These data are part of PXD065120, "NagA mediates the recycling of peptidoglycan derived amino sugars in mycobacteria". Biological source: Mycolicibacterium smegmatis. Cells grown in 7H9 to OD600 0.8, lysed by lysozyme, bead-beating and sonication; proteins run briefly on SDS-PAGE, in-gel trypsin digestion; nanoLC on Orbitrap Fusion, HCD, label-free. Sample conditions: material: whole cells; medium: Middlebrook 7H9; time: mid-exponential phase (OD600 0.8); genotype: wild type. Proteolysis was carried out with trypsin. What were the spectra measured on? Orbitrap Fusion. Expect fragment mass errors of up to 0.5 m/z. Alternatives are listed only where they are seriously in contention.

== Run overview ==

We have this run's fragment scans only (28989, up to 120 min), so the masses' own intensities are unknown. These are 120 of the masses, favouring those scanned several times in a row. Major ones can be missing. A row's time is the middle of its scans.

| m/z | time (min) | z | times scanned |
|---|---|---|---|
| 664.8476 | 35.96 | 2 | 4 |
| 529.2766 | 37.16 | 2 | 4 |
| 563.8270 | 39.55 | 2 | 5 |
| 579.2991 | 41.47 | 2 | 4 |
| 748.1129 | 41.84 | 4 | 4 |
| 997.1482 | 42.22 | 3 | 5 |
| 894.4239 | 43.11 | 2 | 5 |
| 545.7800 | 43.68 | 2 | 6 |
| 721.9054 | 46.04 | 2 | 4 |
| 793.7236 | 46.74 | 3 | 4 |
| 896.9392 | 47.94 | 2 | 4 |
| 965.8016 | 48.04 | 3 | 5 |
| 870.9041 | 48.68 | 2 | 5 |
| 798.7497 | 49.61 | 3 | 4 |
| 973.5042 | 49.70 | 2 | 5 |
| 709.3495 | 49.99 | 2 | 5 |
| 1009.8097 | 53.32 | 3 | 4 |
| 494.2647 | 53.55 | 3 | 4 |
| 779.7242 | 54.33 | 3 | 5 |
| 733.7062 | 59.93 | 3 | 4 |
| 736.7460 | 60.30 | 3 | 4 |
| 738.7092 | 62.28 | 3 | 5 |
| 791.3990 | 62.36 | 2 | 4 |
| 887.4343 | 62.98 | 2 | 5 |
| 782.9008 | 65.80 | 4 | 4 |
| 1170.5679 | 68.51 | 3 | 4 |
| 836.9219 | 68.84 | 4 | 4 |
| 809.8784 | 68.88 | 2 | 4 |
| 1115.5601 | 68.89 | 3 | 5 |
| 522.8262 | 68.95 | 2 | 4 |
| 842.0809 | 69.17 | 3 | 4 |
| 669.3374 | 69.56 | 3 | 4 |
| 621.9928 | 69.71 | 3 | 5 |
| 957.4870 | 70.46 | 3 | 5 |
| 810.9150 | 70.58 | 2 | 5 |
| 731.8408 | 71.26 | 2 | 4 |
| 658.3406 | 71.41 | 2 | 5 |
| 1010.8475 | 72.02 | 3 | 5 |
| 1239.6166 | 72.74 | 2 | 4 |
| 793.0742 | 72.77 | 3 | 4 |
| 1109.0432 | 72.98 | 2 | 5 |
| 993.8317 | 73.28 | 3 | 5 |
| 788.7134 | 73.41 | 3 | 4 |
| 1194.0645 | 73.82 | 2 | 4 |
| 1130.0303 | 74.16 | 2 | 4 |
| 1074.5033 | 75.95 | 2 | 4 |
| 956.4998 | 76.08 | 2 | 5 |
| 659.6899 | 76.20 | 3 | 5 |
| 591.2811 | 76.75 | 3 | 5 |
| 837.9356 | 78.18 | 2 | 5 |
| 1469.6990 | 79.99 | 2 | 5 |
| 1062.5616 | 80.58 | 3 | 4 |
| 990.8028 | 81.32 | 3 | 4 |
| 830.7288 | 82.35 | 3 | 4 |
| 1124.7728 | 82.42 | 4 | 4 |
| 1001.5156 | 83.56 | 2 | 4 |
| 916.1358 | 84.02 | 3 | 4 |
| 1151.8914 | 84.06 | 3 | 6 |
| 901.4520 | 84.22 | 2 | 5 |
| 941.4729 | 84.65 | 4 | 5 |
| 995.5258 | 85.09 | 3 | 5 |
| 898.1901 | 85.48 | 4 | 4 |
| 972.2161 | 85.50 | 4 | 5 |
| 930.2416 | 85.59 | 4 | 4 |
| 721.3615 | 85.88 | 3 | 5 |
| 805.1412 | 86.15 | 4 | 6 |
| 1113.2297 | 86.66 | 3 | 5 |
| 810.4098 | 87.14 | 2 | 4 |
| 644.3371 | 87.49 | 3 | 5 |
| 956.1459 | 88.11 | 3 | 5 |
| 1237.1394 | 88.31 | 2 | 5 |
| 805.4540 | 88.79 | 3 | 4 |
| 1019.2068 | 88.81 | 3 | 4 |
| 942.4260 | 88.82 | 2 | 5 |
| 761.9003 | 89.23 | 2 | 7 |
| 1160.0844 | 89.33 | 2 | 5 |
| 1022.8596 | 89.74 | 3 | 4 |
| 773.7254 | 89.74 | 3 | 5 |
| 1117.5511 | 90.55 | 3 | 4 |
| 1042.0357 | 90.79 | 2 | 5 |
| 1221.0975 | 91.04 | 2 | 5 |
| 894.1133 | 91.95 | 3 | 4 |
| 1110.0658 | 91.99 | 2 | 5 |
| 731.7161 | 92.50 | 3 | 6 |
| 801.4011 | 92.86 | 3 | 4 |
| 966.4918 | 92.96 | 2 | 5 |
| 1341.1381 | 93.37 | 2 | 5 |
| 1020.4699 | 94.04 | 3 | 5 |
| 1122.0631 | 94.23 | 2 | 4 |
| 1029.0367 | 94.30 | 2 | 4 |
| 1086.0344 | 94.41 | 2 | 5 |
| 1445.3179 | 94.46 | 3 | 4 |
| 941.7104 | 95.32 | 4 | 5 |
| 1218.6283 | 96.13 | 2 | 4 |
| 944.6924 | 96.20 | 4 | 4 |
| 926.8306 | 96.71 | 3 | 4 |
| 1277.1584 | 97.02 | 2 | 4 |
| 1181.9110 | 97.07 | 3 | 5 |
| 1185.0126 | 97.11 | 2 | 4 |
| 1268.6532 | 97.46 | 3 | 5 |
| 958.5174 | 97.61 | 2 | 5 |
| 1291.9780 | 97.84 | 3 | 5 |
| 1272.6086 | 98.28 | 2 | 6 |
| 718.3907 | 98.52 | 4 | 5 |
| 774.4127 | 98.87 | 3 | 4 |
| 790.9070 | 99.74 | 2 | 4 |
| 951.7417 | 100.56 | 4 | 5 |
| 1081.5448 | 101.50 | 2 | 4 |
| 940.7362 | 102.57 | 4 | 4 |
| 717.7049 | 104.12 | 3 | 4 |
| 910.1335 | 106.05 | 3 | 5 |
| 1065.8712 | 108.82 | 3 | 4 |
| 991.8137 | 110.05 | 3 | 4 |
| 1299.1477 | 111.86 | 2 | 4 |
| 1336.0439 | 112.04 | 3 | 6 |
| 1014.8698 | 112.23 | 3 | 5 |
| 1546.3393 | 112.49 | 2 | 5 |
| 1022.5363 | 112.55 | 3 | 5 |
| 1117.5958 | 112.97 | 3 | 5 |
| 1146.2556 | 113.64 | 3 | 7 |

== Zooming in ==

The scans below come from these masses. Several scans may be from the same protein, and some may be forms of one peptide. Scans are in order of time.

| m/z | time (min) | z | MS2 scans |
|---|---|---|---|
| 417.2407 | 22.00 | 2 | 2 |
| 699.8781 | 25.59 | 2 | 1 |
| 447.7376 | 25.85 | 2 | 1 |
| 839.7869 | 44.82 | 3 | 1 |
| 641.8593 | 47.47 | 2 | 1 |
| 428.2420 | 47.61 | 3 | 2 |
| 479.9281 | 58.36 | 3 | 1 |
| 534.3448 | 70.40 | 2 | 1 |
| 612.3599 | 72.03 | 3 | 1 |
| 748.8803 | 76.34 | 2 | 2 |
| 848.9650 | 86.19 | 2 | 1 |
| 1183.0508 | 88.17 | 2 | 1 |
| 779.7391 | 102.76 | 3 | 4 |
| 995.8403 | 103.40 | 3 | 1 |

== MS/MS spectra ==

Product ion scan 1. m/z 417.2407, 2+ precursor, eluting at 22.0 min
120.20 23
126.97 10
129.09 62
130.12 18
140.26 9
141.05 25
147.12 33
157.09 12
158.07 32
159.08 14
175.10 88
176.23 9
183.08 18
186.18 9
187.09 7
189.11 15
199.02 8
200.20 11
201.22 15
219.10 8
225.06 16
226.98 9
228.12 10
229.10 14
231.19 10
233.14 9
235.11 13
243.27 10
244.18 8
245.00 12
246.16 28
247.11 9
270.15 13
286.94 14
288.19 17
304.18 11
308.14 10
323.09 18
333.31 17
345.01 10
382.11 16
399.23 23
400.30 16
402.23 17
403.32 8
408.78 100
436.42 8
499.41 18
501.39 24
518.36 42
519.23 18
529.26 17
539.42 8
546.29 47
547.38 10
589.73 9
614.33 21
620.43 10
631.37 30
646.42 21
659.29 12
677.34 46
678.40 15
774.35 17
Call: RGGQFIR [0.95]
From: Peptide chain release factor 3 (prfC, I7F834)
What each peak is: 120.20 -> Imm-F | 129.09 -> a1 | 157.09 -> y1-H2O | 158.07 -> y1-NH3 | 175.10 -> y1 | 186.18 -> a2 | 270.15 -> y2-H2O | 288.19 -> y2 | 399.23 -> b4 | 529.26 -> b5-NH3 | 546.29 -> b5 | 547.38 -> b5 isotope | 620.43 -> y5 | 659.29 -> b6 | 677.34 -> y6 | 678.40 -> y6 isotope

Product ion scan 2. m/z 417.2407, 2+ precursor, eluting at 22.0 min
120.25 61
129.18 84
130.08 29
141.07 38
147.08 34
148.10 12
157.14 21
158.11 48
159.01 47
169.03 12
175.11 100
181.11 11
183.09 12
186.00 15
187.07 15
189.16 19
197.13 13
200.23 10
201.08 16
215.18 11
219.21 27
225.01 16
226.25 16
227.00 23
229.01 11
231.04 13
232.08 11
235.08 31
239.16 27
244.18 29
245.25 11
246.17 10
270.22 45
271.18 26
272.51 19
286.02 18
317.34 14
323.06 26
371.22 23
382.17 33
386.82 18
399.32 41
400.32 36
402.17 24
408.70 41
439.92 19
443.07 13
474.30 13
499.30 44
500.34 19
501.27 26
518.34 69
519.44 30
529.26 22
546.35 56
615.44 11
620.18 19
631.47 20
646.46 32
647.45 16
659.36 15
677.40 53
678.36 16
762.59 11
The same precursor as scan 1 and at about the same time. Recurring here: scan 1's b4, b5, b6, y1 and y6.
Call: RGGQFIR [0.99]
From: Peptide chain release factor 3 (prfC, I7F834)
What each peak is: 120.25 -> Imm-F | 129.18 -> a1 | 157.14 -> y1-H2O | 175.11 -> y1 | 197.13 -> b2-NH3 | 270.22 -> y2-H2O | 399.32 -> b4 | 529.26 -> b5-NH3 | 546.35 -> b5 | 659.36 -> b6 | 677.40 -> y6 | 678.36 -> y6 isotope

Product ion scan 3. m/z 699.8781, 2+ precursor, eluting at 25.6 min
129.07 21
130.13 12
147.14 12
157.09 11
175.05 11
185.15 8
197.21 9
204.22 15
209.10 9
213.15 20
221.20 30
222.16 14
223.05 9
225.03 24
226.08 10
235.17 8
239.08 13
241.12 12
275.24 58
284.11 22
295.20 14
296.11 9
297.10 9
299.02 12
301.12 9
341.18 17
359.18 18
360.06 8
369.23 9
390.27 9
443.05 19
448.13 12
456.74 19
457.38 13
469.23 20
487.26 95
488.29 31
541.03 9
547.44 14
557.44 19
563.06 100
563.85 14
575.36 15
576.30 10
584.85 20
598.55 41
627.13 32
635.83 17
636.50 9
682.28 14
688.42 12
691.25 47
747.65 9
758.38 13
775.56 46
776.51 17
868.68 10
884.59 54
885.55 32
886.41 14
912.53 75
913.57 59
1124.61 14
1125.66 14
Call: RTFAVISHPDAGK [0.99]
From: Peptide chain release factor 3 (prfC, I7F834)
What each peak is: 129.07 -> a1 or y1-H2O | 147.14 -> y1 | 204.22 -> y2 | 241.12 -> b2-NH3 | 275.24 -> y3 | 390.27 -> y4 | 469.23 -> y5-H2O | 487.26 -> y5 | 488.29 -> y5 isotope | 547.44 -> a5 | 557.44 -> b5-H2O | 563.06 -> b10++ | 575.36 -> b5 | 598.55 -> b11++ | 627.13 -> b12++ | 688.42 -> b6 | 691.25 -> prec-H2O++ | 758.38 -> b7-NH3 | 775.56 -> b7 | 776.51 -> b7 isotope | 912.53 -> b8 | 1124.61 -> b10

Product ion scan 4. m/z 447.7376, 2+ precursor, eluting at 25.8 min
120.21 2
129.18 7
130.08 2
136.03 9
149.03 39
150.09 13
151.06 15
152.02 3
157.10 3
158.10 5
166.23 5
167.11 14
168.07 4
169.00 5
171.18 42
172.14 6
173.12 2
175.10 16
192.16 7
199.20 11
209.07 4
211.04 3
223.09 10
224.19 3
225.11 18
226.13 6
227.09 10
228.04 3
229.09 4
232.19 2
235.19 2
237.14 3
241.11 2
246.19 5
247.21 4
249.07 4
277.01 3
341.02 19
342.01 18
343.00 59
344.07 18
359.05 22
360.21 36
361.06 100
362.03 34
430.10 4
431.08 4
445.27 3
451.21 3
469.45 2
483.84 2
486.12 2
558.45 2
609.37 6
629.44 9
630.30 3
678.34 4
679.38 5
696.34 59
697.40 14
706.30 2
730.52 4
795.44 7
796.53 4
Call: VVSGTFER [0.99]
From: Peptide chain release factor 3 (prfC, I7F834)
What each peak is: 120.21 -> Imm-F | 157.10 -> y1-H2O | 158.10 -> y1-NH3 | 171.18 -> a2 | 175.10 -> y1 | 199.20 -> b2 | 451.21 -> y3 | 609.37 -> y5 | 678.34 -> y6-H2O | 679.38 -> y6-NH3 | 696.34 -> y6 | 697.40 -> y6 isotope | 795.44 -> y7 | 796.53 -> y7 isotope

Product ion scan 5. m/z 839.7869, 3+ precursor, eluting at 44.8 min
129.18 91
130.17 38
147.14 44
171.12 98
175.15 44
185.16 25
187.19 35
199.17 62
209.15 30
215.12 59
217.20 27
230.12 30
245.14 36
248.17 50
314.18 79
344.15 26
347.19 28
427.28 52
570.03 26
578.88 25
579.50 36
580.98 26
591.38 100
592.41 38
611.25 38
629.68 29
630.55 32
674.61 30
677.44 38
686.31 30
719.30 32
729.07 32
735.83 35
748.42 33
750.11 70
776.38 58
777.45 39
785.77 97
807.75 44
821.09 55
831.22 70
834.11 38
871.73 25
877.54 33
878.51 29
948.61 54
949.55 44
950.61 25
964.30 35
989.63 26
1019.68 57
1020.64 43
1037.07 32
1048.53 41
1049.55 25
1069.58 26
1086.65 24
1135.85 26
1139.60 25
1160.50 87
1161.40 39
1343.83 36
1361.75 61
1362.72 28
Call: VVSGTFERGDVLTHAATGKPFVTK [0.99]
From: Peptide chain release factor 3 (prfC, I7F834)
What each peak is: 147.14 -> y1 | 171.12 -> a2 | 199.17 -> b2 | 248.17 -> y2 | 347.19 -> y3 | 578.88 -> y11++ | 591.38 -> y5 or b6 | 629.68 -> y12++ | 686.31 -> y13++ or y19-H2O+++ | 735.83 -> y14++ | 750.11 -> b14++ | 776.38 -> y7 or b15-H2O++ | 785.77 -> b15++ | 821.09 -> b16++ | 834.11 -> prec-H2O+++ | 871.73 -> b17++ | 877.54 -> y8 | 948.61 -> y9 | 964.30 -> y18++ or b19++ | 1019.68 -> y10 | 1020.64 -> y10 isotope | 1048.53 -> b10 | 1049.55 -> b10 isotope | 1135.85 -> b22++ | 1139.60 -> y11-NH3 | 1160.50 -> y22++ | 1361.75 -> b13 | 1362.72 -> b13 isotope

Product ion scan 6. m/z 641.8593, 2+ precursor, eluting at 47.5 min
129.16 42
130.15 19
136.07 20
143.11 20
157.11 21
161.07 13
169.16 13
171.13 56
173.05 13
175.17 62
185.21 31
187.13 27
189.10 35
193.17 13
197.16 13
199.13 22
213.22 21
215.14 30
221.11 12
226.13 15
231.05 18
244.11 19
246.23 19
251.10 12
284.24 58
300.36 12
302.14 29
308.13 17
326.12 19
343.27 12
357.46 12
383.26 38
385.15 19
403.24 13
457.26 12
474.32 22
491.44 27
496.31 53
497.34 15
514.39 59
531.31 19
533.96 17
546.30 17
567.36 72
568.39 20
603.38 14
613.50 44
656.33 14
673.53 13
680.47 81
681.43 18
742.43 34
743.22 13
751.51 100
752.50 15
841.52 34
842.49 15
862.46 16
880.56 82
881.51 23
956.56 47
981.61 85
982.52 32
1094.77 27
Call: STLTEALALHAR [0.99]
From: Peptide chain release factor 3 (prfC, I7F834)
What each peak is: 157.11 -> y1-H2O | 161.07 -> a2 | 171.13 -> b2-H2O | 175.17 -> y1 | 189.10 -> b2 | 246.23 -> y2 | 284.24 -> b3-H2O | 302.14 -> b3 | 383.26 -> y3 | 403.24 -> b4 | 491.44 -> y9++ | 496.31 -> y4 | 497.34 -> y4 isotope | 514.39 -> b5-H2O | 567.36 -> y5 | 568.39 -> y5 isotope | 603.38 -> b6 | 680.47 -> y6 | 681.43 -> y6 isotope | 751.51 -> y7 | 752.50 -> y7 isotope | 880.56 -> y8 | 881.51 -> y8 isotope | 981.61 -> y9 | 982.52 -> y9 isotope | 1094.77 -> y10

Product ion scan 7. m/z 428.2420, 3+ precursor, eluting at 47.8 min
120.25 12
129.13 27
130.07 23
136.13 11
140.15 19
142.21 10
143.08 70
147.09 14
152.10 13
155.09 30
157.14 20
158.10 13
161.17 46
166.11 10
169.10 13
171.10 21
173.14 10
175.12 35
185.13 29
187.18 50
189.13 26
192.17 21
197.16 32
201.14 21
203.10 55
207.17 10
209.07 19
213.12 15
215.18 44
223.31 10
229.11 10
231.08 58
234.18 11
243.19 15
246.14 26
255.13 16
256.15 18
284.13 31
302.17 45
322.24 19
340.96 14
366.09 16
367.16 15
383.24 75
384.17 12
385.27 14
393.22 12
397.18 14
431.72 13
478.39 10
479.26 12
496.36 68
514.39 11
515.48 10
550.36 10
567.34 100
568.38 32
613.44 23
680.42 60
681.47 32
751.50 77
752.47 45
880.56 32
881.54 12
Same neutral mass as scan 6, in a different charge state and at about the same time. Shared peaks include scan 6's y1, y2, y3, y4, y5, y6, y7 and y8.
Call: STLTEALALHAR [0.99]
From: Peptide chain release factor 3 (prfC, I7F834)
What each peak is: 157.14 -> y1-H2O | 161.17 -> a2 | 171.10 -> b2-H2O | 175.12 -> y1 | 189.13 -> b2 | 192.17 -> y3++ | 229.11 -> y2-NH3 | 246.14 -> y2 | 284.13 -> b3-H2O or y5++ | 302.17 -> b3 or b6++ | 340.96 -> y6++ | 383.24 -> y3 | 384.17 -> y3 isotope | 385.27 -> b8-H2O++ or b4-H2O | 479.26 -> y4-NH3 | 496.36 -> y4 | 550.36 -> y5-NH3 | 567.34 -> y5 | 568.38 -> y5 isotope | 680.42 -> y6 | 681.47 -> y6 isotope | 751.50 -> y7 | 752.47 -> y7 isotope | 880.56 -> y8 | 881.54 -> y8 isotope

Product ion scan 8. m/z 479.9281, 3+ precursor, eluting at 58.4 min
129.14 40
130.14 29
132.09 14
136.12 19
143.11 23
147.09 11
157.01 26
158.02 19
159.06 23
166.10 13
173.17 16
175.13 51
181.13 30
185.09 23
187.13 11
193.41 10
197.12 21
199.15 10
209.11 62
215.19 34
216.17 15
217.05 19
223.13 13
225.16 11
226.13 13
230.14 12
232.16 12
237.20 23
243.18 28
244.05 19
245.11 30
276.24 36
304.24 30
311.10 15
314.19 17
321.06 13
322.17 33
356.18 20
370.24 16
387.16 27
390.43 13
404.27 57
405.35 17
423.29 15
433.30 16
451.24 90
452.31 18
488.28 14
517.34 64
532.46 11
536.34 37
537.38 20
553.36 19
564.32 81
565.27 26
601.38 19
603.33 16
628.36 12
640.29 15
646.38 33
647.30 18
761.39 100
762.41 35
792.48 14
Call: HALELIDEIQTR [0.99]
From: Peptide chain release factor 3 (prfC, I7F834)
What each peak is: 175.13 -> y1 | 181.13 -> a2 | 209.11 -> b2 | 226.13 -> b4++ | 276.24 -> y2 | 322.17 -> b3 | 404.27 -> y3 | 405.35 -> y3 isotope | 423.29 -> a4 | 451.24 -> b4 | 452.31 -> b4 isotope | 517.34 -> y4 | 564.32 -> b5 | 565.27 -> b5 isotope | 628.36 -> y5-H2O | 646.38 -> y5 | 647.30 -> y5 isotope | 761.39 -> y6 | 762.41 -> y6 isotope | 792.48 -> b7

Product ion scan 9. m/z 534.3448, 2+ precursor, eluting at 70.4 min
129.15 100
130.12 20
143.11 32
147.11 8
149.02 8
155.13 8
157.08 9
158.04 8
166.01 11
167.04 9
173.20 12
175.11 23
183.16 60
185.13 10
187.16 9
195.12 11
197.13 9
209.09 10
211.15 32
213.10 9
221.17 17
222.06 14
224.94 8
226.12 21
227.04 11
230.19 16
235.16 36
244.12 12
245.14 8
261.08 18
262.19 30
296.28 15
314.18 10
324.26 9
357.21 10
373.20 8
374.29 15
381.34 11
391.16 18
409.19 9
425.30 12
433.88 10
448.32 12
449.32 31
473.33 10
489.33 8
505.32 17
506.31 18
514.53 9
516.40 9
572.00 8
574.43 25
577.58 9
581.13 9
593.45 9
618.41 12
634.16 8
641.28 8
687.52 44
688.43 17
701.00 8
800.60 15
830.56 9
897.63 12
Call: GIPIITVINK [0.99]
From: Peptide chain release factor 3 (prfC, I7F834)
What each peak is: 129.15 -> y1-H2O | 143.11 -> a2 | 147.11 -> y1 | 261.08 -> y2 | 374.29 -> y3 | 381.34 -> b4 | 449.32 -> y8++ | 473.33 -> y4 | 574.43 -> y5 | 687.52 -> y6 | 688.43 -> y6 isotope | 800.60 -> y7 | 897.63 -> y8

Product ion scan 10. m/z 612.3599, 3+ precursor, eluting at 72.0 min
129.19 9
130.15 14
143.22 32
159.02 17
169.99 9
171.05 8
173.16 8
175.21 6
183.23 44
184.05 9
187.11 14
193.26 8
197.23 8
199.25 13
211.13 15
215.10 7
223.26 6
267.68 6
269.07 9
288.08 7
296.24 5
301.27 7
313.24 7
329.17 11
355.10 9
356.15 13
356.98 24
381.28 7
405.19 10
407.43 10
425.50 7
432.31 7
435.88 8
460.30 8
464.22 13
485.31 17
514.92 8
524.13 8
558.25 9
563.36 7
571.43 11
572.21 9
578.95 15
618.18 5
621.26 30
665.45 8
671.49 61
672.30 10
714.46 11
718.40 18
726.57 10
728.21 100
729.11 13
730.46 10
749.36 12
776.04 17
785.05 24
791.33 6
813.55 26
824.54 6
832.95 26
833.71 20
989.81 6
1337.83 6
Call: GIPIITVINKWDRPGR [0.99]
From: Peptide chain release factor 3 (prfC, I7F834)
What each peak is: 143.22 -> a2 | 159.02 -> Imm-W | 175.21 -> y1 | 215.10 -> y2-NH3 | 329.17 -> y3 | 381.28 -> b4 | 485.31 -> y4 | 514.92 -> y8++ | 571.43 -> y9++ | 621.26 -> y10++ | 671.49 -> y11++ | 728.21 -> y12++ | 832.95 -> y14++

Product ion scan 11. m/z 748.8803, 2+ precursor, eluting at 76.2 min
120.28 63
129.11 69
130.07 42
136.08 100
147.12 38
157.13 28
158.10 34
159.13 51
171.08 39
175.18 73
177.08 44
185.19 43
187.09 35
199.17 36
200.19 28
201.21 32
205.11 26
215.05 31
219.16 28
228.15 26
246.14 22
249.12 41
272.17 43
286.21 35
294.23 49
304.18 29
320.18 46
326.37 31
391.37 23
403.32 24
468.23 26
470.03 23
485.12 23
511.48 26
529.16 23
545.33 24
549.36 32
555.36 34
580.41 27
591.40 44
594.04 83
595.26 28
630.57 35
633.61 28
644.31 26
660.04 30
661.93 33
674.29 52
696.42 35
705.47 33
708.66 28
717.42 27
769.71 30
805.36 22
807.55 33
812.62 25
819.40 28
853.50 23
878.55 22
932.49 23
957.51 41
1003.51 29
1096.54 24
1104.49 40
Call: RDPDAPFSAFVFK [0.99]
From: Peptide chain release factor 3 (prfC, I7F834)
What each peak is: 120.28 -> Imm-F | 129.11 -> a1 | 147.12 -> y1 | 272.17 -> b2 | 294.23 -> y2 | 555.36 -> b5 | 957.51 -> b9 | 1104.49 -> b10

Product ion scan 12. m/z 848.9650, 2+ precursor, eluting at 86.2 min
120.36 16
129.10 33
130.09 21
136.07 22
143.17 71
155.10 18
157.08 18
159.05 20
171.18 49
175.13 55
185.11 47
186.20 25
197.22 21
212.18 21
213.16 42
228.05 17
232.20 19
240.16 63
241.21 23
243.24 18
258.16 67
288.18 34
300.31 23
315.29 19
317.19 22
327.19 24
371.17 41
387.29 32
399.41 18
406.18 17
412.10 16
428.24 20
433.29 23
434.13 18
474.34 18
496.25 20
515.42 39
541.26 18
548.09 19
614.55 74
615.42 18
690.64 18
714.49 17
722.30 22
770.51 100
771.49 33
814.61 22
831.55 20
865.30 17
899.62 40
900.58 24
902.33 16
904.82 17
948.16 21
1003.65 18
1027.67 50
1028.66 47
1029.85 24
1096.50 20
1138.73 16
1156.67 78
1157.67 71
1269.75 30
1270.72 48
Call: GIEQLEQEGVVQVLR [0.99]
From: Peptide chain release factor 3 (prfC, I7F834)
What each peak is: 143.17 -> a2 | 157.08 -> y1-H2O | 171.18 -> b2 | 175.13 -> y1 | 288.18 -> y2 | 300.31 -> b3 | 387.29 -> y3 | 428.24 -> b4 | 515.42 -> y4 | 541.26 -> b5 | 614.55 -> y5 | 615.42 -> y5 isotope | 770.51 -> y7 | 771.49 -> y7 isotope | 899.62 -> y8 | 900.58 -> y8 isotope | 1027.67 -> y9 | 1156.67 -> y10 | 1157.67 -> y10 isotope | 1269.75 -> y11

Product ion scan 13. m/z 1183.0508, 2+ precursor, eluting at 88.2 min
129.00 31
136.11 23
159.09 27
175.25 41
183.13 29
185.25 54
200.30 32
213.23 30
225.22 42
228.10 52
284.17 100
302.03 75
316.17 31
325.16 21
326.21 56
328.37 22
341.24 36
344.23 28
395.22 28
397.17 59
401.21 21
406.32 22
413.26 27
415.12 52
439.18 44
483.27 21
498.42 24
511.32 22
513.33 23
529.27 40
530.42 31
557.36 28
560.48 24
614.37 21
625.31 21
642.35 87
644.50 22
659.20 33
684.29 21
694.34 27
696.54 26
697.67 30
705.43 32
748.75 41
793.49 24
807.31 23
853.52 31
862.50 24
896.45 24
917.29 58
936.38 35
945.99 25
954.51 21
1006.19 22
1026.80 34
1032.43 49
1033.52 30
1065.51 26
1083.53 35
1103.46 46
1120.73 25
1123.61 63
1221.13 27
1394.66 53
Call: DSVINLLDTPGHADFSEDTYR [0.99]
From: Peptide chain release factor 3 (prfC, I7F834)
What each peak is: 136.11 -> Imm-Y | 175.25 -> y1 | 284.17 -> b3-H2O | 302.03 -> b3 | 397.17 -> b4-H2O | 415.12 -> b4 | 439.18 -> y3 | 511.32 -> b5-H2O | 529.27 -> b5 | 614.37 -> a6 | 625.31 -> b6-NH3 | 642.35 -> b6 | 697.67 -> y12++ | 748.75 -> y13++ | 853.52 -> b8-NH3 or y15-H2O++ | 862.50 -> y15++ | 917.29 -> y7 | 954.51 -> b9-NH3 | 1032.43 -> y8 | 1033.52 -> y8 isotope | 1103.46 -> y9 | 1394.66 -> y12

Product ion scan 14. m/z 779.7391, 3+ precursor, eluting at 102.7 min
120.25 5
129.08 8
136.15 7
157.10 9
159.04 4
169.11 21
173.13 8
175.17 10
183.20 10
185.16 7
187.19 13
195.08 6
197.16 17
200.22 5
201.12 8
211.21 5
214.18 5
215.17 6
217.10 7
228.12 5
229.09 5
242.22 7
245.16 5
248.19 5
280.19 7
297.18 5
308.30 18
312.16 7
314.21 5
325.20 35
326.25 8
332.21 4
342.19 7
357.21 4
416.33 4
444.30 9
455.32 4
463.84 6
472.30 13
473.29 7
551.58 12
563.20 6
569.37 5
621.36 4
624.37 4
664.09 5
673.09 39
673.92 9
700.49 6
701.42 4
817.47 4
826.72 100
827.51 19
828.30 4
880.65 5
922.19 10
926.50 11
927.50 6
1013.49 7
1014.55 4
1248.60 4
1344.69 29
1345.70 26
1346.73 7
Call: DVPVQFPPIPSFSPEHFAVAR [0.99]
From: Peptide chain release factor 3 (prfC, I7F834)
What each peak is: 120.25 -> Imm-F | 157.10 -> y1-H2O | 173.13 -> y3++ | 175.17 -> y1 | 187.19 -> a2 | 197.16 -> b2-H2O | 215.17 -> b2 | 228.12 -> y2-H2O | 229.09 -> y2-NH3 | 312.16 -> b3 | 416.33 -> y4 | 463.84 -> y8++ | 551.58 -> y15+++ | 563.20 -> y5 | 624.37 -> y11++ | 673.09 -> y12++ | 700.49 -> y6 | 826.72 -> y15++ | 880.65 -> b8 | 926.50 -> y8 | 927.50 -> y8 isotope | 1344.69 -> y12 | 1345.70 -> y12 isotope

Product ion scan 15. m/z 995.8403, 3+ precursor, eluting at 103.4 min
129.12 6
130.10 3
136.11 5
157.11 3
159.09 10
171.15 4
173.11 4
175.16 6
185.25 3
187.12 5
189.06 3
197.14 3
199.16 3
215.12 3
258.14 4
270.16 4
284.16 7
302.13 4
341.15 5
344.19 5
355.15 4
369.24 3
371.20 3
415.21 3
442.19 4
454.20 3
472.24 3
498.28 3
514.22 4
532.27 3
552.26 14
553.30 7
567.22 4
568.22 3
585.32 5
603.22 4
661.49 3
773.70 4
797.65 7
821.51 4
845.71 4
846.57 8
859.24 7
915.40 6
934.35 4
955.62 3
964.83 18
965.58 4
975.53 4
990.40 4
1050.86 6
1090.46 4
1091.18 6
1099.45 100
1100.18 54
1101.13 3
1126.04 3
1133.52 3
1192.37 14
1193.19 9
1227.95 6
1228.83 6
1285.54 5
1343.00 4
Call: STLDDAWPGDVIGLANAQALRPGDTLYR [0.99]
From: Peptide chain release factor 3 (prfC, I7F834)
What each peak is: 136.11 -> Imm-Y | 157.11 -> y1-H2O | 159.09 -> Imm-W | 171.15 -> b2-H2O | 175.16 -> y1 | 189.06 -> b2 | 284.16 -> b3-H2O | 302.13 -> b3 | 514.22 -> b5-H2O | 532.27 -> b5 | 552.26 -> y4 | 585.32 -> b6-H2O | 603.22 -> b6 | 773.70 -> y14++ | 821.51 -> y7 | 964.83 -> y18++ | 1050.86 -> y20++ | 1099.45 -> y21++ | 1192.37 -> y22++

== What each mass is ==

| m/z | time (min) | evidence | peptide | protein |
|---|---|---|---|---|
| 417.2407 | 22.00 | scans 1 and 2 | RGGQFIR | prfC |
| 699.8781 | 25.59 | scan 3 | RTFAVISHPDAGK | prfC |
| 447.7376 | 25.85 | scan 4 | VVSGTFER | prfC |
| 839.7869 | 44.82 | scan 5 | VVSGTFERGDVLTHAATGKPFVTK | prfC |
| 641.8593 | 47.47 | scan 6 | STLTEALALHAR | prfC |
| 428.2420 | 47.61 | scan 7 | STLTEALALHAR | prfC |
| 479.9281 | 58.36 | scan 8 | HALELIDEIQTR | prfC |
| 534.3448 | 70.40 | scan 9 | GIPIITVINK | prfC |
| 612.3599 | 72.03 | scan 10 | GIPIITVINKWDRPGR | prfC |
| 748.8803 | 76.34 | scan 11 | RDPDAPFSAFVFK | prfC |
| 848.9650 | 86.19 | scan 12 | GIEQLEQEGVVQVLR | prfC |
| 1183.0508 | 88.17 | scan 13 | DSVINLLDTPGHADFSEDTYR | prfC |
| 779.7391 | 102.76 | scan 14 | DVPVQFPPIPSFSPEHFAVAR | prfC |
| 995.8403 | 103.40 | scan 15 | STLDDAWPGDVIGLANAQALRPGDTLYR | prfC |

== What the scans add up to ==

- Scans 1, 2, 3, 4, 5, 6, 7, 8, 9, 10, 11, 12, 13, 14 and 15: 13 peptides of Peptide chain release factor 3 (prfC, I7F834). These scans cover residues 38-62, 105-125, 158-185, 210-216, 311-323, 341-364, 375-423 and 436-450 of its 549 residues.